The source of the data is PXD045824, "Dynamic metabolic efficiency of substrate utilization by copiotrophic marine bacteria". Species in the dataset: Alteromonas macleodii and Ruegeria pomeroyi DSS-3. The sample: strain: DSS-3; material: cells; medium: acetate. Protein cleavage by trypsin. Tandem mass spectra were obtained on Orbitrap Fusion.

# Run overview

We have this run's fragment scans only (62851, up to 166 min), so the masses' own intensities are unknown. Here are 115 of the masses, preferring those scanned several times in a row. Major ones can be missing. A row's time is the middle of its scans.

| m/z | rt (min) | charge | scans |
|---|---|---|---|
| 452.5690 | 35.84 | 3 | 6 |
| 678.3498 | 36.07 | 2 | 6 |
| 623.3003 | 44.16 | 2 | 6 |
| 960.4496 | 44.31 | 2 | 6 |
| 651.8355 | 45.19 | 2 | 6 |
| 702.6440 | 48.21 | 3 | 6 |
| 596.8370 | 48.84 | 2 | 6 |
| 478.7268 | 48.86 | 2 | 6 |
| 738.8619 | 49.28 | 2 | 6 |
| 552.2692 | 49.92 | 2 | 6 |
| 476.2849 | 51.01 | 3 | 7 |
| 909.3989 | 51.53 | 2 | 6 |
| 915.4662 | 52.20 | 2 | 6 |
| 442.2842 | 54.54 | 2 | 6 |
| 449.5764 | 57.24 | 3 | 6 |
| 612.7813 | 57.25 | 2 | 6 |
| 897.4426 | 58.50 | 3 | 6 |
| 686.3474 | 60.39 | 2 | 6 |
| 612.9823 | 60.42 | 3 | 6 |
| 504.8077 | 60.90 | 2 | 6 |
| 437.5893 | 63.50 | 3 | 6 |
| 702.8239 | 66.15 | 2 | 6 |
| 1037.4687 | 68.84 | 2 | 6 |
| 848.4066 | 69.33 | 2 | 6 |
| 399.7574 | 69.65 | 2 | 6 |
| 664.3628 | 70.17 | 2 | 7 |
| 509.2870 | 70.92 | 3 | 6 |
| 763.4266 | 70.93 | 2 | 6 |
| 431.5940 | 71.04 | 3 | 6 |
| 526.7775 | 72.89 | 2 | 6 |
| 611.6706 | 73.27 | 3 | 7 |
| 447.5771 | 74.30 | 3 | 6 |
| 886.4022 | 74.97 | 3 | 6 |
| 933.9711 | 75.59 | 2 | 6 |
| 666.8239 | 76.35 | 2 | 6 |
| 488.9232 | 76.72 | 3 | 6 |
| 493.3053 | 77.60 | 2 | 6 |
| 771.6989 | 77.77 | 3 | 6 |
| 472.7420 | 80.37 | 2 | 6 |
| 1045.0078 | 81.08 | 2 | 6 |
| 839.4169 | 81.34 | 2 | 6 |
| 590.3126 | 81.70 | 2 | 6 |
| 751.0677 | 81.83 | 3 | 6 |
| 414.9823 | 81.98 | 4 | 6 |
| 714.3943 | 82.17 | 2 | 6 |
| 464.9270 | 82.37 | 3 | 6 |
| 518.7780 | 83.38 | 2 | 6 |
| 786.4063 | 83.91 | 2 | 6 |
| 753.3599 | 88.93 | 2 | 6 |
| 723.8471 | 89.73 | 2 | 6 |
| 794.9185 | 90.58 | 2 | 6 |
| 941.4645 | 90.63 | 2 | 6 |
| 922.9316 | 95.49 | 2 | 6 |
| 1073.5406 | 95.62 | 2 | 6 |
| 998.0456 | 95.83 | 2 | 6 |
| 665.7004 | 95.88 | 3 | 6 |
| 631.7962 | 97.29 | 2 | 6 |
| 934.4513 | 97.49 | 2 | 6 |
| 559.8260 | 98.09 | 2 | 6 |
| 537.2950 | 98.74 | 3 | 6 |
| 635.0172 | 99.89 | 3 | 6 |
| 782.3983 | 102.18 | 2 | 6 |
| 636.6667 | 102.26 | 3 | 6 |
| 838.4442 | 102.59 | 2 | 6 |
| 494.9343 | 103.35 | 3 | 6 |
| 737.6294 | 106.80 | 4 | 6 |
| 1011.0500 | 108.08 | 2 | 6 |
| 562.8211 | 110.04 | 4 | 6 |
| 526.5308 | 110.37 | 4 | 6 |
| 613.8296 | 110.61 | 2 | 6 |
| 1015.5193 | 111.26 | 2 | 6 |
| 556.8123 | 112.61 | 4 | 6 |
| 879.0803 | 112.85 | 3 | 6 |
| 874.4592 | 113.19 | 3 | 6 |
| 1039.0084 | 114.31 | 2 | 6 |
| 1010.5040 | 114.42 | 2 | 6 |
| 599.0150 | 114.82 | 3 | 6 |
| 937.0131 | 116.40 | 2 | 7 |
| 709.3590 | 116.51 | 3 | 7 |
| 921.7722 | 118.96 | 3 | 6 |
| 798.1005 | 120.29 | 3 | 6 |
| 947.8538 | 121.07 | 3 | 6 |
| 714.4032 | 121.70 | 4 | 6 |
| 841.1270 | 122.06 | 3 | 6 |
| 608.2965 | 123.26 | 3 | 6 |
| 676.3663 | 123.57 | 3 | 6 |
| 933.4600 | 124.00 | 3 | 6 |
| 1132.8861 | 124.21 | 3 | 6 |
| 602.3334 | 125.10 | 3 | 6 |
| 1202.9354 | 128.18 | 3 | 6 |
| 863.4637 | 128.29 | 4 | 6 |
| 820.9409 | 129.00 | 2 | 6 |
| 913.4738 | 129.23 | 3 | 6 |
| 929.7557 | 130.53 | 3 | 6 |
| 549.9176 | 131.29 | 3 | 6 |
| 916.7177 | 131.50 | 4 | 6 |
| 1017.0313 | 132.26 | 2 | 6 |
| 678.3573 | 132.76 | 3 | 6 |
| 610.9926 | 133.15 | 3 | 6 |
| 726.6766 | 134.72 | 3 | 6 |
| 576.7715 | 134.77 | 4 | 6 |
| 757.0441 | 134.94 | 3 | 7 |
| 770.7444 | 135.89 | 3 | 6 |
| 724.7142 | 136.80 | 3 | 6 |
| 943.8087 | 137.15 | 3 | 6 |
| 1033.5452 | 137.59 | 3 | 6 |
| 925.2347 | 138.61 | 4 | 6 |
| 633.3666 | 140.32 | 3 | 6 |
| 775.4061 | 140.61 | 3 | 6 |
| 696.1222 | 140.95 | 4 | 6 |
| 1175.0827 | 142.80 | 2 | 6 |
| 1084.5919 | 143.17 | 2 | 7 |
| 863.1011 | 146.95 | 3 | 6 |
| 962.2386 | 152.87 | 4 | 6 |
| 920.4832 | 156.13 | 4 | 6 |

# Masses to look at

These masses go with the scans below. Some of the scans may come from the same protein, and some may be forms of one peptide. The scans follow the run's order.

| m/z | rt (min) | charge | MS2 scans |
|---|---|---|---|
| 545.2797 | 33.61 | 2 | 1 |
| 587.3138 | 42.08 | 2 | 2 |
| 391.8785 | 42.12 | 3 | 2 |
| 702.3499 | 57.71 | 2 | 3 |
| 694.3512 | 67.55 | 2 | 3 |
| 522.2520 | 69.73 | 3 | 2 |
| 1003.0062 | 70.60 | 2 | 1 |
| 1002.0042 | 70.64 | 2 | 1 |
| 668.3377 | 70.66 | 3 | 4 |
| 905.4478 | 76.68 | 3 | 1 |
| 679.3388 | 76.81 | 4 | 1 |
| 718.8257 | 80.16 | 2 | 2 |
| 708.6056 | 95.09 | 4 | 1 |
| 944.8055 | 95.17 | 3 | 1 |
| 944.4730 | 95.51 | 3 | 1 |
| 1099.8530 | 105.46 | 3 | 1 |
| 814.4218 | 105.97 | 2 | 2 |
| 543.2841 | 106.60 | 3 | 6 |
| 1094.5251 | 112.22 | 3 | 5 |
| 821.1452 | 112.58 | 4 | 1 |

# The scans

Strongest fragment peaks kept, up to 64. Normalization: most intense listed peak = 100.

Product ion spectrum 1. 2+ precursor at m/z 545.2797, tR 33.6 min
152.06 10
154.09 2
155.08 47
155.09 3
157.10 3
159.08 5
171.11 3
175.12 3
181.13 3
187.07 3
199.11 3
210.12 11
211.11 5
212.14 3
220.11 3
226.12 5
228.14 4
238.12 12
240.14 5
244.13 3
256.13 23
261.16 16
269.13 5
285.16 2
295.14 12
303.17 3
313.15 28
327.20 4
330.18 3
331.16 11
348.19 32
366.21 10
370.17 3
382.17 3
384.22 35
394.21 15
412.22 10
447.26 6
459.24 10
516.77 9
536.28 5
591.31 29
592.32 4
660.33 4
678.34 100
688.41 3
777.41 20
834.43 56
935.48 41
Hits: {"GPTGVSGSVSNK": "99%"}
Explained peaks: 155.08 (b2), 157.10 (int. GV), 159.08 (int. TG), 171.11 (int. PT-CO), 199.11 (int. PT), 228.14 (a3), 238.12 (b3-H2O), 244.13 (y2-NH3), 256.13 (b3), 261.16 (y2), 285.16 (a4), 295.14 (b4-H2O), 313.15 (b4), 330.18 (y3-H2O), 331.16 (y3-NH3), 348.19 (y3), 384.22 (a5), 394.21 (b5-H2O), 412.22 (b5), 447.26 (y4), 459.24 (y10-H2O++), 516.77 (y11++), 536.28 (p-H2O++), 591.31 (y6), 660.33 (y7-H2O), 678.34 (y7), 777.41 (y8), 834.43 (y9), 935.48 (y10)

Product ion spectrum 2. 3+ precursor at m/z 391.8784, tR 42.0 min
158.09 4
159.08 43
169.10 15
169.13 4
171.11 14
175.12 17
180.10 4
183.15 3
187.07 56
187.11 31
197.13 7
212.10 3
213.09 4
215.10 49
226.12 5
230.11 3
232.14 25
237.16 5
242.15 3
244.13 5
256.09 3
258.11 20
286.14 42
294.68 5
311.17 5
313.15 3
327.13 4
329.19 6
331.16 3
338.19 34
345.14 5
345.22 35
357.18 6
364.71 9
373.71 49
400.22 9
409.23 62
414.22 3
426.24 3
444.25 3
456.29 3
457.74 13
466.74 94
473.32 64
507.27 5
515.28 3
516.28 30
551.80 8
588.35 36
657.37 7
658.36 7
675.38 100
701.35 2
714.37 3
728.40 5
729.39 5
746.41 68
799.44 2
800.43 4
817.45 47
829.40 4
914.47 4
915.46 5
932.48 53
Hits: {"AAVDAASDKLGR": "99%"}
Explained peaks: 158.09 (y1-NH3), 159.08 (int. AS), 171.11 (int. AV), 175.12 (y1), 187.07 (int. DA), 187.11 (int. VD-CO), 212.10 (int. AAS-H2O), 215.10 (int. VD), 230.11 (int. AAS), 232.14 (y2), 237.16 (y4++), 242.15 (b3), 244.13 (int. DK), 258.11 (int. DAA), 286.14 (int. AVD), 294.68 (y5++), 313.15 (int. SDK-H2O), 329.19 (y6-H2O++), 331.16 (int. SDK), 338.19 (y6++), 345.14 (int. DAAS), 345.22 (y3), 357.18 (b4), 364.71 (y7-H2O++), 373.71 (y7++), 400.22 (y8-H2O++), 409.23 (y8++), 444.25 (int. SDKL), 456.29 (y4-NH3), 457.74 (y9-H2O++), 466.74 (y9++), 473.32 (y4), 507.27 (y10-H2O++), 516.28 (y10++), 551.80 (y11++), 588.35 (y5), 657.37 (y6-H2O), 658.36 (y6-NH3), 675.38 (y6), 728.40 (y7-H2O), 729.39 (y7-NH3), 746.41 (y7), 799.44 (y8-H2O), 800.43 (y8-NH3), 817.45 (y8), 829.40 (b9), 914.47 (y9-H2O), 915.46 (y9-H2O 13C), 932.48 (y9)

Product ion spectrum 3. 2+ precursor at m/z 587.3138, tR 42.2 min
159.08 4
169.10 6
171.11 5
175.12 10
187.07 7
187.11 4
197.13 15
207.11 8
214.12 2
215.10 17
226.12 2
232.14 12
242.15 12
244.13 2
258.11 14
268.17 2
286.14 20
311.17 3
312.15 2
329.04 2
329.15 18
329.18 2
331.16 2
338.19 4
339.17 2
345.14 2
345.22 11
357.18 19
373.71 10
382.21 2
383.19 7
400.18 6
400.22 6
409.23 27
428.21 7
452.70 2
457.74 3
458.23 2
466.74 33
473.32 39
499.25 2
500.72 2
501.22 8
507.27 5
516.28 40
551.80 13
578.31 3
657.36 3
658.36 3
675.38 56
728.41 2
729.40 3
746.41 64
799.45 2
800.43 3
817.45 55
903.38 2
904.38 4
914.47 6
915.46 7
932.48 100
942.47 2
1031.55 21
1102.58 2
Same neutral mass as scan 2, in a different charge state and at about the same time. The peaks in common include that scan's y7, y7++, y8, y8++, y9, y9++, y10++ and y11++.
Hits: {"AAVDAASDKLGR": "99%"}
Explained peaks: 159.08 (int. AS), 171.11 (int. AV), 175.12 (y1), 187.07 (int. DA), 187.11 (int. VD-CO), 215.10 (int. VD), 232.14 (y2), 242.15 (b3), 244.13 (int. DK), 258.11 (int. DAA), 286.14 (int. AVD), 329.18 (a4), 331.16 (int. SDK), 338.19 (y6++), 339.17 (b4-H2O), 345.14 (int. DAAS), 345.22 (y3), 357.18 (b4), 373.71 (y7++), 400.22 (y8-H2O++), 409.23 (y8++), 428.21 (b5), 457.74 (y9-H2O++), 458.23 (y9-NH3++), 466.74 (y9++), 473.32 (y4), 499.25 (b6), 507.27 (y10-H2O++), 516.28 (y10++), 551.80 (y11++), 578.31 (p-H2O++), 657.36 (y6-H2O), 675.38 (y6), 728.41 (y7-H2O), 729.40 (y7-NH3), 746.41 (y7), 799.45 (y8-H2O), 817.45 (y8), 914.47 (y9-H2O), 915.46 (y9-NH3), 932.48 (y9), 1031.55 (y10), 1102.58 (y11)

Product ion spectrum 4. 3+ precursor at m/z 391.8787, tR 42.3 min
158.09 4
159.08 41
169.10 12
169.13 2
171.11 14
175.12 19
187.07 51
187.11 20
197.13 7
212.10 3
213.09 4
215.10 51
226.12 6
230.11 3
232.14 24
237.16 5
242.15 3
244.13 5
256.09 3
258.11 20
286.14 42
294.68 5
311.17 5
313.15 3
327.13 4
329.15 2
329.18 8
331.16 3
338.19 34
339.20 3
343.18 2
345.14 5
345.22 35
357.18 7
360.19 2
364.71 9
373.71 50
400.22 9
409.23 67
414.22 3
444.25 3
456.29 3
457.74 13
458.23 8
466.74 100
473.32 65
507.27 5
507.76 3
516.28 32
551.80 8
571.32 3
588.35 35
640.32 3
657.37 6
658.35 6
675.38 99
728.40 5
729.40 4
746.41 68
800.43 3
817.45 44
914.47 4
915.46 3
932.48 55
The same precursor as scan 2 and at about the same time. Shared peaks include scan 2's y7, y7++, y8, y8++, y9, y9++, y10++ and y11++.
Hits: {"AAVDAASDKLGR": "99%"}
Explained peaks: 158.09 (y1-NH3), 159.08 (int. AS), 171.11 (int. AV), 175.12 (y1), 187.07 (int. DA), 187.11 (int. VD-CO), 212.10 (int. AAS-H2O), 215.10 (int. VD), 230.11 (int. AAS), 232.14 (y2), 237.16 (y4++), 242.15 (b3), 244.13 (int. DK), 258.11 (int. DAA), 286.14 (int. AVD), 294.68 (y5++), 313.15 (int. SDK-H2O), 329.18 (y6-H2O++), 331.16 (int. SDK), 338.19 (y6++), 345.14 (int. DAAS), 345.22 (y3), 357.18 (b4), 364.71 (y7-H2O++), 373.71 (y7++), 400.22 (y8-H2O++), 409.23 (y8++), 456.29 (y4-NH3), 457.74 (y9-H2O++), 458.23 (y9-NH3++), 466.74 (y9++), 473.32 (y4), 507.27 (y10-H2O++), 507.76 (y10-NH3++), 516.28 (y10++), 551.80 (y11++), 571.32 (y5-NH3), 588.35 (y5), 657.37 (y6-H2O), 658.35 (y6-NH3), 675.38 (y6), 728.40 (y7-H2O), 729.40 (y7-NH3), 746.41 (y7), 800.43 (y8-NH3), 817.45 (y8), 914.47 (y9-H2O), 915.46 (y9-NH3), 932.48 (y9)

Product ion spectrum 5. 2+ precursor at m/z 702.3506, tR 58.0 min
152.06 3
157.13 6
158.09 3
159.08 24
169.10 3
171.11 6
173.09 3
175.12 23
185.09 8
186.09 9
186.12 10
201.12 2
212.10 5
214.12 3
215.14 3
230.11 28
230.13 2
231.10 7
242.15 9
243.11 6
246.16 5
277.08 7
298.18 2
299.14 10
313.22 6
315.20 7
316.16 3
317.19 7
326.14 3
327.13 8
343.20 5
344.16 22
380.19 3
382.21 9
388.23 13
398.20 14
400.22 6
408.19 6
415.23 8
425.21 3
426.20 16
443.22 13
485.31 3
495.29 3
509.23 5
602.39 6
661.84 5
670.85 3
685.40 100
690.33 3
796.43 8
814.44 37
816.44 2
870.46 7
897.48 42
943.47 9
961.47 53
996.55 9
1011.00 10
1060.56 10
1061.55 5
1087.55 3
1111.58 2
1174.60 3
Hits: {"TGANVM(ox)EPSIAAAR": "99%"}
Explained peaks: 158.09 (y1-NH3), 159.08 (b2), 175.12 (y1), 185.09 (int. PS), 186.09 (int. AN), 186.12 (int. NV-CO), 201.12 (int. SI), 212.10 (b3-H2O), 214.12 (int. NV), 230.11 (b3), 243.11 (int. GAN), 246.16 (y2), 277.08 (int. M(ox)E), 298.18 (int. PSI), 316.16 (a4), 317.19 (y3), 326.14 (b4-H2O), 327.13 (b4-NH3), 343.20 (y7++), 344.16 (b4), 388.23 (y4), 415.23 (a5), 425.21 (b5-H2O), 426.20 (b5-NH3), 443.22 (b5), 685.40 (y7), 796.43 (y8-H2O), 814.44 (y8), 897.48 (y9-CH4SO), 943.47 (y9-H2O), 961.47 (y9), 996.55 (y10-CH4SO), 1060.56 (y10), 1174.60 (y11)

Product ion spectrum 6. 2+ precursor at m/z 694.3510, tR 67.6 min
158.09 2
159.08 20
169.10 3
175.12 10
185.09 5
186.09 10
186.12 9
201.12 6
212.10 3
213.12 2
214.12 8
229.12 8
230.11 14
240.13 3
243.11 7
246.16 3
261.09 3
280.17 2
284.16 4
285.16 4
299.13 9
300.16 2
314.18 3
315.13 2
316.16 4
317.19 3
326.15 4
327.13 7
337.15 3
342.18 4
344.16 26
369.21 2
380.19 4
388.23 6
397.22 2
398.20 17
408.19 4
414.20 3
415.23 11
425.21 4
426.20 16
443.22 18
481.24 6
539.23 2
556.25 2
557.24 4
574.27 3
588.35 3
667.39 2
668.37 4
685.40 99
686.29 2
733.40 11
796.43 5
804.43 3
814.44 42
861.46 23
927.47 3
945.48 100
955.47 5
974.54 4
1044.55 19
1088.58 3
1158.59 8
Compared with scan 5, the neutral mass is about 16.00 Da lighter. The peaks in common include that scan's b4, b5, y1, y2, y3, y4, y7 and y8. Moved by the same mass: scan 5's y9 to 945.48, y10 to 1044.55, y11 to 1158.59.
Hits: {"TGANVMEPSIAAAR": "99%"}
Explained peaks: 158.09 (y1-NH3), 159.08 (b2), 175.12 (y1), 185.09 (int. PS), 186.09 (int. AN), 186.12 (int. NV-CO), 201.12 (int. SI), 212.10 (b3-H2O), 214.12 (int. NV), 230.11 (b3), 243.11 (int. GAN), 246.16 (y2), 261.09 (int. ME), 285.16 (int. ANV), 316.16 (a4), 317.19 (y3), 326.15 (b4-H2O), 327.13 (b4-NH3), 342.18 (int. GANV), 344.16 (b4), 369.21 (int. PSIA), 388.23 (y4), 415.23 (a5), 425.21 (b5-H2O), 426.20 (b5-NH3), 443.22 (b5), 556.25 (b6-H2O), 557.24 (b6-NH3), 574.27 (b6), 588.35 (y6), 667.39 (y7-H2O), 668.37 (y7-NH3), 685.40 (y7), 796.43 (y8-H2O), 814.44 (y8), 927.47 (y9-H2O), 945.48 (y9), 1044.55 (y10), 1158.59 (y11)

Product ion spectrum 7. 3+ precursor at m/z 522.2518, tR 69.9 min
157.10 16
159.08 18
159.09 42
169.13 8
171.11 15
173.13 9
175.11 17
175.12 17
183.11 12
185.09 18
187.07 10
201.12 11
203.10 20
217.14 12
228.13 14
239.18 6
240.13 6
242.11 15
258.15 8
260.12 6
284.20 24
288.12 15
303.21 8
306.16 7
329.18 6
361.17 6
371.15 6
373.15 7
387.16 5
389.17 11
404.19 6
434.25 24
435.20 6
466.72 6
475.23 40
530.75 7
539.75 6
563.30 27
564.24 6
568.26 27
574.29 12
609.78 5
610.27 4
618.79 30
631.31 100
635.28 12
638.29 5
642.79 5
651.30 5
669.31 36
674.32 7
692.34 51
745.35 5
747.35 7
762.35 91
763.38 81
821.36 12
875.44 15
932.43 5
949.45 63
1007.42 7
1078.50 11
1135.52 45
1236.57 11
Hits: {"AGVTTGEWAEEMRK": "99%"}
Explained peaks: 157.10 (int. GV), 159.08 (int. TG), 159.09 (immonium W), 173.13 (int. VT-CO), 175.11 (int. TT-CO), 183.11 (int. VT-H2O), 185.09 (int. TT-H2O), 187.07 (int. GE), 201.12 (int. VT), 203.10 (int. TT), 228.13 (b3), 240.13 (int. GVT-H2O), 242.11 (int. TTG-H2O), 258.15 (int. GVT), 260.12 (int. TTG), 303.21 (y2), 329.18 (b4), 373.15 (int. GEW), 387.16 (int. EWA), 389.17 (int. TTGE), 434.25 (y3), 466.72 (y7-NH3++), 475.23 (y7++), 530.75 (y8-H2O++), 539.75 (y8++), 563.30 (y4), 568.26 (y9++), 609.78 (y10-H2O++), 610.27 (y10-NH3++), 618.79 (y10++), 669.31 (y11++), 674.32 (y5-H2O), 692.34 (y5), 747.35 (y13++), 763.38 (y6), 932.43 (y7-NH3), 949.45 (y7), 1078.50 (y8), 1135.52 (y9), 1236.57 (y10)

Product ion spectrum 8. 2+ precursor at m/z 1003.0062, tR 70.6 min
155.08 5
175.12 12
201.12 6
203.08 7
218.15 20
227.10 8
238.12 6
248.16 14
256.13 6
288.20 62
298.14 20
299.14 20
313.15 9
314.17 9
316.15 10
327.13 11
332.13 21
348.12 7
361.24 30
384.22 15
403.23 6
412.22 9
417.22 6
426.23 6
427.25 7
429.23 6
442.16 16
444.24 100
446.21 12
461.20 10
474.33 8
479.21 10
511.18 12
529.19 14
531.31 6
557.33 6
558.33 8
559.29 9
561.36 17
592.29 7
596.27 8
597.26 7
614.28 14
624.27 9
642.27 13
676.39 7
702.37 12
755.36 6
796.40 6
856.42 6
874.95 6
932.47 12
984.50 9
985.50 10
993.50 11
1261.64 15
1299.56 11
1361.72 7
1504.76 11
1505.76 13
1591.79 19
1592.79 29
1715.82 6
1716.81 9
Hits: {"GPTGVSGSVSNKTEGLEDLR picked at isotope +2": "99%"}
Explained peaks: 155.08 (b2), 175.12 (y1), 238.12 (b3-H2O), 256.13 (b3), 288.20 (y2), 313.15 (b4), 384.22 (a5), 403.23 (y3), 412.22 (b5), 702.37 (y6), 796.40 (y15++), 932.47 (y8), 993.50 (p-NH3++), 1261.64 (y11), 1504.76 (y14), 1505.76 (y14 13C), 1591.79 (y15), 1592.79 (y15 13C), 1715.82 (b18), 1716.81 (b18 13C)

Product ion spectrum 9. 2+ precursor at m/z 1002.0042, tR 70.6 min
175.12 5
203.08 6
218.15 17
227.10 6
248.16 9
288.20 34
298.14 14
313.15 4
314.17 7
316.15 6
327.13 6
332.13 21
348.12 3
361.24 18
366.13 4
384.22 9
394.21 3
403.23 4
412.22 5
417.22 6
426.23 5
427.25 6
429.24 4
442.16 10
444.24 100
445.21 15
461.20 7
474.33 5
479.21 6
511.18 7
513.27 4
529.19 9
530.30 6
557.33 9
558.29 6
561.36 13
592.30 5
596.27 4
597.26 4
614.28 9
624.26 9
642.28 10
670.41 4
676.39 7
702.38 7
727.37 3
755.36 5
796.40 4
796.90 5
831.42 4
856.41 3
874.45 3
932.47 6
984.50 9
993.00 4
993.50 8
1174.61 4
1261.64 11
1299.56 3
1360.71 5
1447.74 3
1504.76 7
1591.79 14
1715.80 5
Relative to scan 1, this peptide measures about 913.45 Da heavier. Shared peaks include that scan's b4 and b5. Moved by the same mass: that scan's y2 to 1174.61 (y10 here), y3 to 1261.64 (y11 here), y4 to 1360.71 (y12 here), y6 to 1504.76 (y14 here), y7 to 1591.79 (y15 here).
Hits: {"GPTGVSGSVSNKTEGLEDLR": "99%"}
Explained peaks: 175.12 (y1), 288.20 (y2), 313.15 (b4), 384.22 (a5), 394.21 (b5-H2O), 403.23 (y3), 412.22 (b5), 702.38 (y6), 727.37 (b16-H2O++), 796.40 (y15++), 796.90 (y15++ 13C), 831.42 (y7), 874.45 (y17++), 932.47 (y8), 993.00 (p-H2O++), 993.50 (p-NH3++), 1174.61 (y10), 1261.64 (y11), 1360.71 (y12), 1447.74 (y13), 1504.76 (y14), 1591.79 (y15), 1715.80 (b18)

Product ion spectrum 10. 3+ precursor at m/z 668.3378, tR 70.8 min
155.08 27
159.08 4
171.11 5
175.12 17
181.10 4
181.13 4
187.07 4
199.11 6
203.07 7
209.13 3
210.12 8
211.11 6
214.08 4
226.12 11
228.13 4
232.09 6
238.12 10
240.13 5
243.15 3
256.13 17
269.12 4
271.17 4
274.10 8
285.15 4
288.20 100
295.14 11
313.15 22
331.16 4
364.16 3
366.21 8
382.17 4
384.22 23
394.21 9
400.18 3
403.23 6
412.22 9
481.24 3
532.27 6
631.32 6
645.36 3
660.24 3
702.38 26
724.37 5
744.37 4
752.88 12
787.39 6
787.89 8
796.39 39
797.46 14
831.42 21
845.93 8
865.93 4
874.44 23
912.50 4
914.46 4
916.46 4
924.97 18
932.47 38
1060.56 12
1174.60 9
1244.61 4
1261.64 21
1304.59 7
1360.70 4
The same neutral mass as scan 9, in a different charge state and at about the same time. Shared peaks include that scan's y6, y7, y8, y10, y11, y12, y15++ and y17++.
Hits: {"GPTGVSGSVSNKTEGLEDLR": "99%"}
Explained peaks: 155.08 (b2), 159.08 (int. TG), 171.11 (int. GL), 175.12 (y1), 181.10 (int. PT-H2O), 187.07 (int. EG), 199.11 (int. PT), 214.08 (int. SGS-H2O), 228.13 (a3), 232.09 (int. SGS), 238.12 (b3-H2O), 243.15 (int. NK), 256.13 (b3), 271.17 (y2-NH3), 285.15 (a4), 288.20 (y2), 295.14 (b4-H2O), 313.15 (b4), 331.16 (int. VSGS), 384.22 (a5), 394.21 (b5-H2O), 403.23 (y3), 412.22 (b5), 481.24 (b6-H2O), 532.27 (y4), 631.32 (y11++), 645.36 (y5), 702.38 (y6), 724.37 (y13++), 744.37 (y14-NH3++), 752.88 (y14++), 787.39 (y15-H2O++), 787.89 (y15-NH3++), 796.39 (y15++), 831.42 (y7), 845.93 (y16++), 865.93 (y17-NH3++), 874.44 (y17++), 914.46 (y8-H2O), 916.46 (y18-NH3++), 924.97 (y18++), 932.47 (y8), 1060.56 (y9), 1174.60 (y10), 1244.61 (y11-NH3), 1261.64 (y11), 1360.70 (y12)

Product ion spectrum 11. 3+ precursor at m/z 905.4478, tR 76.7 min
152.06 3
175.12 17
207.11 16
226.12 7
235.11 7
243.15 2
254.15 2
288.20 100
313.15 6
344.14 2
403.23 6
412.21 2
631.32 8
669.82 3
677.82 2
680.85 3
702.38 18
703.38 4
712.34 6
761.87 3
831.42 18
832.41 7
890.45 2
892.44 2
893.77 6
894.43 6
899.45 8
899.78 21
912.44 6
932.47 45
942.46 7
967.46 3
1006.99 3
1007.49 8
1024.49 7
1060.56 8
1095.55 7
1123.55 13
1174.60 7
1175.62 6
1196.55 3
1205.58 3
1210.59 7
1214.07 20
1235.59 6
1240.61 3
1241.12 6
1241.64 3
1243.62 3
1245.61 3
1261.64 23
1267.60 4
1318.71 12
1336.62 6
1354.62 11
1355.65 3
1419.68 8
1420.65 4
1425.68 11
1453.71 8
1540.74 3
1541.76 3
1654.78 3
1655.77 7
Relative to scan 9, this peptide measures about 711.33 Da heavier. The peaks in common include that scan's y1, y2, y3, y6, y7, y8, y10 and y11. Moved by the same mass: that scan's b4 to 1024.49 (b10 here), b5 to 1123.55 (b11 here).
Hits: {"AYGTYRGPTGVSGSVSNKTEGLEDLR": "99%"}
Explained peaks: 175.12 (y1), 207.11 (a2), 235.11 (b2), 243.15 (int. NK), 288.20 (y2), 313.15 (int. GPTG), 403.23 (y3), 631.32 (y11++), 677.82 (b14++), 680.85 (y12++), 702.38 (y6), 712.34 (b6), 761.87 (b16-H2O++), 831.42 (y7), 899.45 (p-H2O+++), 899.78 (p-NH3+++), 932.47 (y8), 942.46 (b19++), 967.46 (b9), 1006.99 (b20++), 1024.49 (b10), 1060.56 (y9), 1095.55 (a11), 1123.55 (b11), 1174.60 (y10), 1205.58 (b24-NH3++), 1210.59 (b12), 1214.07 (b24++), 1240.61 (y24++), 1241.12 (y24++ 13C), 1243.62 (y11-H2O), 1261.64 (y11), 1267.60 (b13), 1336.62 (b14-H2O), 1354.62 (b14), 1453.71 (b15), 1540.74 (b16), 1654.78 (b17)

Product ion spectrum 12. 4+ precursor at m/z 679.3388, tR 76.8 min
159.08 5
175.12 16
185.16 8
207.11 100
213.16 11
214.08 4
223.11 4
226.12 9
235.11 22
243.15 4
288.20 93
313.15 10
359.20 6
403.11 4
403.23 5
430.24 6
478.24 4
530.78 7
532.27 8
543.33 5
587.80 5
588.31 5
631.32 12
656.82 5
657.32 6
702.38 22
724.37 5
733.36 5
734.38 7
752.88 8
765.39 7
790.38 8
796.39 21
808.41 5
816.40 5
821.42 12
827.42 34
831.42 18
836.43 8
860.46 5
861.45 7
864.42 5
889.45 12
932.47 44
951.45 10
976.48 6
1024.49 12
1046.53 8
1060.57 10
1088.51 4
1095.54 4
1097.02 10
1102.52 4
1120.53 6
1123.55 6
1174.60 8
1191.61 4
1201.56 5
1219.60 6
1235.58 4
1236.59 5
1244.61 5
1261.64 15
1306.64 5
The same neutral mass as scan 11, at another charge and at about the same time. Recurring here: that scan's y3, y6, y7, y8, y9, y10, y11 and y11++.
Hits: {"AYGTYRGPTGVSGSVSNKTEGLEDLR": "99%"}
Explained peaks: 159.08 (int. GT), 175.12 (y1), 207.11 (a2), 235.11 (b2), 243.15 (int. NK), 288.20 (y2), 313.15 (int. GPTG), 403.23 (y3), 530.78 (y9++), 532.27 (y4), 587.80 (y10++), 631.32 (y11++), 702.38 (y6), 724.37 (y13++), 752.88 (y14++), 796.39 (y15++), 808.41 (y23+++), 827.42 (y24+++), 831.42 (y7), 932.47 (y8), 1024.49 (b10), 1060.57 (y9), 1123.55 (b11), 1174.60 (y10), 1244.61 (y11-NH3), 1261.64 (y11)

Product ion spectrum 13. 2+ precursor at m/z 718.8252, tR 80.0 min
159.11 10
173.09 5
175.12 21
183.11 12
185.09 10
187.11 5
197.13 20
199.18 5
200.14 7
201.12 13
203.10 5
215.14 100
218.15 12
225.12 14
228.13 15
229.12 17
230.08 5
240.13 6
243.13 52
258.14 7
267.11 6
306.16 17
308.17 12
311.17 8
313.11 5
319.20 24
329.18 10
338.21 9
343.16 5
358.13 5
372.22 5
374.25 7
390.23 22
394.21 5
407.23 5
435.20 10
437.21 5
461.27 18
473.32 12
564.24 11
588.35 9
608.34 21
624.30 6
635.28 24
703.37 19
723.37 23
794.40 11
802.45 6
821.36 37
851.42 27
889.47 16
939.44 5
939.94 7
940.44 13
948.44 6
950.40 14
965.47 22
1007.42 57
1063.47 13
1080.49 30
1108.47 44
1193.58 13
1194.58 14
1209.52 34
Compared with scan 7, this peptide measures about 128.10 Da lighter. The peaks in common include scan 7's b3 and b4. Moved by the same mass: scan 7's y2 to 175.12 (y1 here), y3 to 306.16 (y2 here), y4 to 435.20 (y3 here), y5 to 564.24 (y4 here), y6 to 635.28 (y5 here).
Hits: {"AGVTTGEWAEEMR": "99%"}
Explained peaks: 175.12 (y1), 200.14 (a3), 228.13 (b3), 240.13 (int. GVT-H2O), 258.14 (int. GVT), 306.16 (y2), 311.17 (b4-H2O), 329.18 (b4), 435.20 (y3), 564.24 (y4), 635.28 (y5), 821.36 (y6), 950.40 (y7), 1007.42 (y8), 1108.47 (y9), 1209.52 (y10)
Looks chimeric with: ELLDNGADFAATAK (2+, m/z 718.36): 218.15 (y2), 243.13 (b2), 319.20 (y3), 390.23 (y4), 461.27 (y5), 608.34 (y6), 723.37 (y7), 794.40 (y8), 851.42 (y9), 965.47 (y10), 1080.49 (y11), 1193.58 (y12)

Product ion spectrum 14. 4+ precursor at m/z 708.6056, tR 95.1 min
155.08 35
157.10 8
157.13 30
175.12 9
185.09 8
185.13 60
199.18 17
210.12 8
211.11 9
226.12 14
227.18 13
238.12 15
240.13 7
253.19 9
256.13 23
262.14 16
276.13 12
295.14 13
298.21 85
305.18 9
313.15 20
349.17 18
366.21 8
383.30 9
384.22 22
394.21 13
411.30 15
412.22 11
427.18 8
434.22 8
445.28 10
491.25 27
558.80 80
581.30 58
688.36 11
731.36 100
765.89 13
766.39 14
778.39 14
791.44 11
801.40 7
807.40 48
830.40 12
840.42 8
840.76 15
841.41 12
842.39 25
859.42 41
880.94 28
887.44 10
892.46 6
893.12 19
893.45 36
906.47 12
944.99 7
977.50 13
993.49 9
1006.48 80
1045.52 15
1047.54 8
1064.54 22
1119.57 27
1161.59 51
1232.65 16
Compared with scan 10, this peptide measures about 828.40 Da heavier. Shared peaks include that scan's b2, b3, b4 and b5. Shifted by that mass, divided by the ion's charge: scan 10's y11++ to 1045.52 (y20++ here).
Hits: {"GPTGVSGSVSNKTEGLEDLRAAVDAASDK": "99%"}
Explained peaks: 155.08 (b2), 238.12 (b3-H2O), 256.13 (b3), 262.14 (y2), 295.14 (b4-H2O), 313.15 (b4), 349.17 (y3), 384.22 (a5), 394.21 (b5-H2O), 412.22 (b5), 491.25 (y5), 558.80 (y11++), 765.89 (y15++), 766.39 (y15++ 13C), 778.39 (y23+++), 807.40 (y24+++), 840.42 (y25+++), 840.76 (y25+++ 13C), 859.42 (y26+++), 880.94 (y17++), 893.12 (y27+++), 893.45 (y27+++ 13C), 944.99 (y18++), 993.49 (y19-NH3++), 1045.52 (y20++)
Looks chimeric with: AILIFQPAEETGK (2+, m/z 708.89): 185.13 (b2), 298.21 (b3), 305.18 (y3), 411.30 (b4), 434.22 (y4), 731.36 (y7), 1006.48 (y9), 1119.57 (y10), 1232.65 (y11)

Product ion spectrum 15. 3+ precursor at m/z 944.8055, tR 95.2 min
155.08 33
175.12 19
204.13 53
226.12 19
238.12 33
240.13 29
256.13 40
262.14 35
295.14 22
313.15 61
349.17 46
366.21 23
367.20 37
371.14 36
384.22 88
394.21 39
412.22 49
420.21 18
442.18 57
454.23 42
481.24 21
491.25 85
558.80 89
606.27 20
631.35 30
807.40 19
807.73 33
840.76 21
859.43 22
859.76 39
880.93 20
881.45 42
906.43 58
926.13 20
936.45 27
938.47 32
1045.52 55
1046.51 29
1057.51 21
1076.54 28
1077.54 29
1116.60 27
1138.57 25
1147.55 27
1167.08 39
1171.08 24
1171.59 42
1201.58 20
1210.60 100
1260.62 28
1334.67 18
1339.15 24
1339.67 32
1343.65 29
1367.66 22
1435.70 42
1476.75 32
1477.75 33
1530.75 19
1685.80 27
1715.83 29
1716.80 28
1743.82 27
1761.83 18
Hits: {"GPTGVSGSVSNKTEGLEDLRAAVDAASDK picked at isotope +1": "99%"}
Explained peaks: 155.08 (b2), 238.12 (b3-H2O), 256.13 (b3), 262.14 (y2), 295.14 (b4-H2O), 313.15 (b4), 349.17 (y3), 384.22 (a5), 394.21 (b5-H2O), 412.22 (b5), 420.21 (y4), 481.24 (b6-H2O), 491.25 (y5), 558.80 (y11++), 606.27 (y6), 859.43 (y26+++), 859.76 (y26+++ 13C), 880.93 (y17++), 906.43 (b19-NH3++), 938.47 (p-H2O+++), 1045.52 (y20++), 1116.60 (y11), 1138.57 (y22++), 1167.08 (y23++), 1171.08 (b24++), 1171.59 (b24++ 13C), 1201.58 (y24-H2O++), 1210.60 (y24++), 1343.65 (y13-NH3), 1743.82 (y17-NH3)

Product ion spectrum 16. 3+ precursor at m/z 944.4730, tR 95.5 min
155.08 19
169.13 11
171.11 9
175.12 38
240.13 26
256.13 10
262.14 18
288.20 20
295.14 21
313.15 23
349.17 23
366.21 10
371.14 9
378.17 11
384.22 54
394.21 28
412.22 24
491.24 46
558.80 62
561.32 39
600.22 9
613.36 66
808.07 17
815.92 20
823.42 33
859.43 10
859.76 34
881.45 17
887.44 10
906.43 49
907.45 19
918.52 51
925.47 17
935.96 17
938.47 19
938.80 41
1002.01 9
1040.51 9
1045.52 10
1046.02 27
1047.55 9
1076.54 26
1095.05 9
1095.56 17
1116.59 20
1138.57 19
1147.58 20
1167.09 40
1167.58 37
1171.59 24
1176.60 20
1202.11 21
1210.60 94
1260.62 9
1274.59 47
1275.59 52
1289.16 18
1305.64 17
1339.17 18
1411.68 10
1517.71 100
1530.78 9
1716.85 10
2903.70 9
Same neutral mass as scan 14, at another charge and at about the same time. Recurring here: scan 14's b4, b5, y2, y3, y5, y11++, y20++ and y26+++.
Hits: {"GPTGVSGSVSNKTEGLEDLRAAVDAASDK": "99%"}
Explained peaks: 155.08 (b2), 256.13 (b3), 262.14 (y2), 295.14 (b4-H2O), 313.15 (b4), 349.17 (y3), 384.22 (a5), 394.21 (b5-H2O), 412.22 (b5), 491.24 (y5), 558.80 (y11++), 859.43 (y26+++), 906.43 (b19-NH3++), 925.47 (y28+++), 938.47 (p-H2O+++), 938.80 (p-NH3+++), 1002.01 (y19++), 1045.52 (y20++), 1095.05 (y21++), 1095.56 (y21++ 13C), 1116.59 (y11), 1138.57 (y22++), 1167.09 (y23++), 1210.60 (y24++), 1339.17 (y27++), 1530.78 (y15)

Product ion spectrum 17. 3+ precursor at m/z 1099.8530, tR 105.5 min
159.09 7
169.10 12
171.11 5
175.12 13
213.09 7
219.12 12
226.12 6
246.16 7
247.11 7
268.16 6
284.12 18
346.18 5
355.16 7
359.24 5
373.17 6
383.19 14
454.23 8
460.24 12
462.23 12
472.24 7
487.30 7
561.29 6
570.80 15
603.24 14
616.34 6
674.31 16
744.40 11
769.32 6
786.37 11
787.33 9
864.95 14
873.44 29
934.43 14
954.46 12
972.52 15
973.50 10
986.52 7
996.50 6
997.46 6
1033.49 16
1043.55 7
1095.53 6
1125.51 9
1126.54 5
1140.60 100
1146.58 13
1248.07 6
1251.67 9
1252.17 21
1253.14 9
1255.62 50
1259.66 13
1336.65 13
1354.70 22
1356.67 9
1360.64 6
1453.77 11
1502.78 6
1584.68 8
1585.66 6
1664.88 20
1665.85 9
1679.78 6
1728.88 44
Hits: {"WTEGEPSPLQTEDGGIM(ox)VVDPAVEQEQIAR": "99%"}
Explained peaks: 159.09 (immonium W), 169.10 (int. PA), 171.11 (int. GI), 175.12 (y1), 213.09 (int. DP), 219.12 (int. M(ox)V-CO), 246.16 (y2), 247.11 (int. M(ox)V), 268.16 (int. PAV), 284.12 (int. GEP), 346.18 (int. M(ox)VV), 359.24 (y3), 383.19 (int. VDPA), 472.24 (int. LQTE), 487.30 (y4), 570.80 (y10++), 603.24 (b5), 616.34 (y5), 744.40 (y6), 769.32 (b7-H2O), 787.33 (b7), 873.44 (y7), 972.52 (y8), 997.46 (b9), 1043.55 (y9), 1125.51 (b10), 1140.60 (y10), 1255.62 (y11), 1354.70 (y12), 1453.77 (y13), 1584.68 (b15)

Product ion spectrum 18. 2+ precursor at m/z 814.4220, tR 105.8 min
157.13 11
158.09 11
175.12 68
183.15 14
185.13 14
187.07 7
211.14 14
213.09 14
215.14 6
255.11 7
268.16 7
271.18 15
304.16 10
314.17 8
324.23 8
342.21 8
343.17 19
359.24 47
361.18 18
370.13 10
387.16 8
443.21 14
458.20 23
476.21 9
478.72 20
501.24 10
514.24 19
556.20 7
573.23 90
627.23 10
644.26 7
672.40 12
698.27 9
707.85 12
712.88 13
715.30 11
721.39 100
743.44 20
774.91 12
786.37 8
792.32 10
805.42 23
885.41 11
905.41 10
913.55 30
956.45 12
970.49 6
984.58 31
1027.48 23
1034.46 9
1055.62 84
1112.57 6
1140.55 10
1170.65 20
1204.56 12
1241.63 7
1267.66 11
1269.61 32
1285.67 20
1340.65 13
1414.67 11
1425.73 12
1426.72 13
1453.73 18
Hits: {"ADRDDAAVAAALEALR": "99%"}
Explained peaks: 157.13 (int. AL-CO), 158.09 (y1-NH3), 175.12 (y1), 185.13 (int. AL), 187.07 (b2), 271.18 (y2-NH3), 314.17 (int. ALE), 342.21 (y3-NH3), 343.17 (b3), 359.24 (y3), 387.16 (int. DRD), 443.21 (b9++), 458.20 (b4), 478.72 (b10++), 514.24 (b11++), 556.20 (b5-NH3), 573.23 (b5), 627.23 (b6-NH3), 644.26 (b6), 672.40 (y6), 698.27 (b7-NH3), 712.88 (y14-NH3++), 715.30 (b7), 721.39 (y14++), 743.44 (y7), 805.42 (p-H2O++), 885.41 (b9), 913.55 (y9), 956.45 (b10), 984.58 (y10), 1027.48 (b11), 1055.62 (y11), 1170.65 (y12), 1267.66 (y13-H2O), 1269.61 (b13), 1285.67 (y13), 1340.65 (b14), 1425.73 (a15), 1426.72 (a15 13C), 1453.73 (b15)

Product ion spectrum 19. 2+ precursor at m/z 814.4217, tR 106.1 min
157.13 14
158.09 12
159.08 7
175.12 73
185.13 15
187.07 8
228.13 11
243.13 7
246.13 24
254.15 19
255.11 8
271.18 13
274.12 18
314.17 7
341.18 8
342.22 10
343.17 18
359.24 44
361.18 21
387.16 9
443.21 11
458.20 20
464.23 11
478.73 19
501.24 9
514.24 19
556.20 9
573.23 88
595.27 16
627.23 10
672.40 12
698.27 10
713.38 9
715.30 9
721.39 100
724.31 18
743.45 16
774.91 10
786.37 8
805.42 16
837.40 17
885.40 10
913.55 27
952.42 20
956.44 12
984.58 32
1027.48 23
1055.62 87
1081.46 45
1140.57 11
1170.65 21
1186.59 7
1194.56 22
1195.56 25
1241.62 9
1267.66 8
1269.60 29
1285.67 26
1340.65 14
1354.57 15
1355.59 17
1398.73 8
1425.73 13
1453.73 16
The same precursor as scan 18 and at about the same time. The peaks in common include scan 18's y6, y7, y9, y10, y11, y12, y13 and y14++.
Hits: {"ADRDDAAVAAALEALR": "99%"}
Explained peaks: 157.13 (int. AL-CO), 158.09 (y1-NH3), 159.08 (a2), 175.12 (y1), 185.13 (int. AL), 187.07 (b2), 243.13 (int. LE), 271.18 (y2-NH3), 314.17 (int. ALE), 342.22 (y3-NH3), 343.17 (b3), 359.24 (y3), 387.16 (int. DRD), 443.21 (b9++), 458.20 (b4), 478.73 (b10++), 514.24 (b11++), 556.20 (b5-NH3), 573.23 (b5), 627.23 (b6-NH3), 672.40 (y6), 698.27 (b7-NH3), 715.30 (b7), 721.39 (y14++), 743.45 (y7), 805.42 (p-H2O++), 885.40 (b9), 913.55 (y9), 956.44 (b10), 984.58 (y10), 1027.48 (b11), 1055.62 (y11), 1140.57 (b12), 1170.65 (y12), 1241.62 (a13), 1267.66 (y13-H2O), 1269.60 (b13), 1285.67 (y13), 1340.65 (b14), 1425.73 (a15), 1453.73 (b15)
Looks chimeric with: GTIC(cam)IEDIEMGMTR (2+, m/z 813.37): 464.23 (y4), 595.27 (y5), 724.31 (y6), 837.40 (y7), 952.42 (y8), 1081.46 (y9), 1354.57 (y11)

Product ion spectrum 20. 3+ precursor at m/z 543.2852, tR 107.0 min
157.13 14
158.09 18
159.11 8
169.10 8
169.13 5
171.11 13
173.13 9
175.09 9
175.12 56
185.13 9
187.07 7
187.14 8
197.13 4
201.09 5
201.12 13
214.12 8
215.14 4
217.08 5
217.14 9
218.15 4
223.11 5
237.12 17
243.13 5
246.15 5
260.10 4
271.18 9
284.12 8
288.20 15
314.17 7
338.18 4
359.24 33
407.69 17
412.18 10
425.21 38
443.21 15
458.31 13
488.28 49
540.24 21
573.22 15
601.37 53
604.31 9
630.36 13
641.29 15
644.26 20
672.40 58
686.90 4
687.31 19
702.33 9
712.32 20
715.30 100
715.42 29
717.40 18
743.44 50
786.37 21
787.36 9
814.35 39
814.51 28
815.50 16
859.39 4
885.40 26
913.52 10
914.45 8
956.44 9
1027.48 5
The same neutral mass as scan 18, in a different charge state. The peaks in common include that scan's b9, b9++, b10, b11, y1, y3, y6 and y7.
Hits: {"ADRDDAAVAAALEALR": "99%"}
Explained peaks: 157.13 (int. AL-CO), 158.09 (y1-NH3), 171.11 (int. AV), 175.12 (y1), 185.13 (int. AL), 187.07 (b2), 201.09 (int. EA), 214.12 (int. AAA), 215.14 (int. LE-CO), 243.13 (int. LE), 271.18 (y2-NH3), 288.20 (y2), 314.17 (int. ALE), 359.24 (y3), 407.69 (b8++), 443.21 (b9++), 488.28 (y4), 573.22 (b5), 601.37 (y5), 644.26 (b6), 672.40 (y6), 687.31 (a7), 715.30 (b7), 743.44 (y7), 885.40 (b9), 956.44 (b10), 1027.48 (b11)

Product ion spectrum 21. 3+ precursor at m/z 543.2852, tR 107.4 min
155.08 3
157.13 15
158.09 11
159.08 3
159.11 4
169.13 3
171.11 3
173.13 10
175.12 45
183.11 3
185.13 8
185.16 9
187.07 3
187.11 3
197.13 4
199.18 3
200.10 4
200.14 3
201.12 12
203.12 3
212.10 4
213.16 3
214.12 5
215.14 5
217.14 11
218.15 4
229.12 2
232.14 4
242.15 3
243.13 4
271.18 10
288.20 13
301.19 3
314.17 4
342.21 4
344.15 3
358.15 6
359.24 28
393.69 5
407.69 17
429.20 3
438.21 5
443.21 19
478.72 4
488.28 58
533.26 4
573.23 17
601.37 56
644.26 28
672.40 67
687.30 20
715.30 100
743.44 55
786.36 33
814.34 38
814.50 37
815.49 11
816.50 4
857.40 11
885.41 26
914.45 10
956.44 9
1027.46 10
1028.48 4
The same precursor as scan 20 and at about the same time. The peaks in common include that scan's b10, y1, y2, y3, y4, y5, y6 and y7.
Hits: {"ADRDDAAVAAALEALR": "99%"}
Explained peaks: 157.13 (int. AL-CO), 158.09 (y1-NH3), 159.08 (a2), 171.11 (int. AV), 175.12 (y1), 185.13 (int. AL), 187.07 (b2), 214.12 (int. AAA), 215.14 (int. LE-CO), 242.15 (int. AAV), 243.13 (int. LE), 271.18 (y2-NH3), 288.20 (y2), 301.19 (y5++), 314.17 (int. ALE), 342.21 (y3-NH3), 358.15 (b7++), 359.24 (y3), 407.69 (b8++), 443.21 (b9++), 478.72 (b10++), 488.28 (y4), 573.23 (b5), 601.37 (y5), 644.26 (b6), 672.40 (y6), 687.30 (a7), 715.30 (b7), 743.44 (y7), 885.41 (b9), 956.44 (b10)

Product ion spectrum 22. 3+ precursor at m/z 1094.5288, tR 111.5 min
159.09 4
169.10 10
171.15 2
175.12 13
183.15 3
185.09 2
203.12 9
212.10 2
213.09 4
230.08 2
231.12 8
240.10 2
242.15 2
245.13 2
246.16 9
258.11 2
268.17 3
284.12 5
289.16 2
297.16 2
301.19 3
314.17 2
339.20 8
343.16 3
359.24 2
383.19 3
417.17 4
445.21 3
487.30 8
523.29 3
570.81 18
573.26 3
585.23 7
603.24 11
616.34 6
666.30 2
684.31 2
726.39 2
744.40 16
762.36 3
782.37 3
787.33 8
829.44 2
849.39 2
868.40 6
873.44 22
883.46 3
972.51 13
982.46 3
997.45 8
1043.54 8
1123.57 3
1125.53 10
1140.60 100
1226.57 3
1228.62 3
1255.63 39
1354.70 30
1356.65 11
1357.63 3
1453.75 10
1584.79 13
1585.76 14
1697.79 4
Compared with scan 17, this peptide measures about 15.97 Da lighter. Shared peaks include scan 17's y7, y8, y9, y10, y10++, y11, y12 and y13.
Hits: {"WTEGEPSPLQTEDGGIMVVDPAVEQEQIAR": "99%"}
Explained peaks: 159.09 (immonium W), 169.10 (int. PA), 175.12 (y1), 185.09 (int. PS), 203.12 (int. MV-CO), 213.09 (int. DP), 230.08 (int. DGG), 231.12 (int. MV), 240.10 (int. EQ-H2O), 242.15 (int. LQ), 245.13 (int. IM), 246.16 (y2), 258.11 (int. EQ), 268.17 (int. PAV), 284.12 (int. GEP), 314.17 (int. VVD), 339.20 (int. PLQ), 343.16 (int. DGGI), 359.24 (y3), 383.19 (int. VDPA), 417.17 (b3), 487.30 (y4), 523.29 (int. PSPLQ), 570.81 (y10++), 585.23 (b5-H2O), 603.24 (b5), 616.34 (y5), 726.39 (y6-H2O), 744.40 (y6), 787.33 (b7), 873.44 (y7), 972.51 (y8), 997.45 (b9), 1043.54 (y9), 1123.57 (y10-NH3), 1125.53 (b10), 1140.60 (y10), 1226.57 (b11), 1255.63 (y11), 1354.70 (y12), 1453.75 (y13), 1584.79 (y14), 1697.79 (b16)

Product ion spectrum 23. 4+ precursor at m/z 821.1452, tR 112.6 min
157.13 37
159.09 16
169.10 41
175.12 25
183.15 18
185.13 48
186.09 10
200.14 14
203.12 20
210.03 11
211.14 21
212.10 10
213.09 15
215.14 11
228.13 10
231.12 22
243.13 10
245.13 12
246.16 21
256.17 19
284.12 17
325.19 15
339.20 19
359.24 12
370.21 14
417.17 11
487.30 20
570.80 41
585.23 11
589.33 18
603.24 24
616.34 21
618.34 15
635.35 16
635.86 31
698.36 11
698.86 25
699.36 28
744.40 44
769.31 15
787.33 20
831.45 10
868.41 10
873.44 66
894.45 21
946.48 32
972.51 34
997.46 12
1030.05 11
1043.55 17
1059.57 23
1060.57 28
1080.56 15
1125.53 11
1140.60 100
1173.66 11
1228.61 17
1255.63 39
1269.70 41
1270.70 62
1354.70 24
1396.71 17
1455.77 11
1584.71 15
Same neutral mass as scan 22, at another charge. Shared peaks include that scan's y6, y7, y8, y9, y10, y10++, y11 and y12.
Hits: {"WTEGEPSPLQTEDGGIMVVDPAVEQEQIAR": "99%"}
Explained peaks: 159.09 (immonium W), 169.10 (int. PA), 175.12 (y1), 183.15 (int. PL-CO), 203.12 (int. MV-CO), 211.14 (int. PL), 213.09 (int. DP), 228.13 (int. GGI), 231.12 (int. MV), 245.13 (int. IM), 246.16 (y2), 284.12 (int. GEP), 339.20 (int. PLQ), 359.24 (y3), 487.30 (y4), 570.80 (y10++), 585.23 (b5-H2O), 603.24 (b5), 616.34 (y5), 744.40 (y6), 769.31 (b7-H2O), 787.33 (b7), 873.44 (y7), 972.51 (y8), 997.46 (b9), 1043.55 (y9), 1125.53 (b10), 1140.60 (y10), 1255.63 (y11), 1354.70 (y12)
Looks chimeric with: AIANPLLDEISLNGAK (2+, m/z 819.96): 185.13 (b2), 256.17 (b3), 370.21 (b4), 589.33 (y6), 831.45 (y8), 946.48 (y9), 1059.57 (y10), 1269.70 (y12)

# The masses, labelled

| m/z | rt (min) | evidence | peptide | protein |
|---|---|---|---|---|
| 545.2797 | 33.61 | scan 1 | GPTGVSGSVSNK | Methylmalonyl-CoA mutase (Q5LXF8) |
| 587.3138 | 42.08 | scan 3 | AAVDAASDKLGR | Methylmalonyl-CoA mutase (Q5LXF8) |
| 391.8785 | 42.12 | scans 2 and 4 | AAVDAASDKLGR | Methylmalonyl-CoA mutase (Q5LXF8) |
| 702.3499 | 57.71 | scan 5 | TGANVM(ox)EPSIAAAR | Methylmalonyl-CoA mutase (Q5LXF8) |
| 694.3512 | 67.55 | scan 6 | TGANVMEPSIAAAR | Methylmalonyl-CoA mutase (Q5LXF8) |
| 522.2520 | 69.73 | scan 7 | AGVTTGEWAEEMRK | Methylmalonyl-CoA mutase (Q5LXF8) |
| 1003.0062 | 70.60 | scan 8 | GPTGVSGSVSNKTEGLEDLR picked at isotope +2 | Methylmalonyl-CoA mutase (Q5LXF8) |
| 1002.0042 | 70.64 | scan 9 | GPTGVSGSVSNKTEGLEDLR | Methylmalonyl-CoA mutase (Q5LXF8) |
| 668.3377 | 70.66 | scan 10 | GPTGVSGSVSNKTEGLEDLR | Methylmalonyl-CoA mutase (Q5LXF8) |
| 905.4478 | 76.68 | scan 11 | AYGTYRGPTGVSGSVSNKTEGLEDLR | Methylmalonyl-CoA mutase (Q5LXF8) |
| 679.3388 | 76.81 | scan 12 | AYGTYRGPTGVSGSVSNKTEGLEDLR | Methylmalonyl-CoA mutase (Q5LXF8) |
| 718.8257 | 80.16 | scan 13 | AGVTTGEWAEEMR | Methylmalonyl-CoA mutase (Q5LXF8) |
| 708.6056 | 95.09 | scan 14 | GPTGVSGSVSNKTEGLEDLRAAVDAASDK | Methylmalonyl-CoA mutase (Q5LXF8) |
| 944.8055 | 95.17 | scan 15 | GPTGVSGSVSNKTEGLEDLRAAVDAASDK picked at isotope +1 | Methylmalonyl-CoA mutase (Q5LXF8) |
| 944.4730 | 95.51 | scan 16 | GPTGVSGSVSNKTEGLEDLRAAVDAASDK | Methylmalonyl-CoA mutase (Q5LXF8) |
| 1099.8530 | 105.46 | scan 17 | WTEGEPSPLQTEDGGIM(ox)VVDPAVEQEQIAR | Methylmalonyl-CoA mutase (Q5LXF8) |
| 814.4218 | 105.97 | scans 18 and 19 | ADRDDAAVAAALEALR | Methylmalonyl-CoA mutase (Q5LXF8) |
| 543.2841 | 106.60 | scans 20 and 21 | ADRDDAAVAAALEALR | Methylmalonyl-CoA mutase (Q5LXF8) |
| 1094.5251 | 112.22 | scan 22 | WTEGEPSPLQTEDGGIMVVDPAVEQEQIAR | Methylmalonyl-CoA mutase (Q5LXF8) |
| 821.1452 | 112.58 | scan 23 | WTEGEPSPLQTEDGGIMVVDPAVEQEQIAR | Methylmalonyl-CoA mutase (Q5LXF8) |

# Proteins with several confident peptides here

- Scans 1, 2, 3, 4, 5, 6, 7, 8, 9, 10, 11, 12, 13, 14, 15, 16, 17, 18, 19, 20, 21, 22 and 23: 10 peptides of Methylmalonyl-CoA mutase (SPO0368, Q5LXF8). These scans cover residues 411-440, 446-461 and 466-531 of its 666 residues.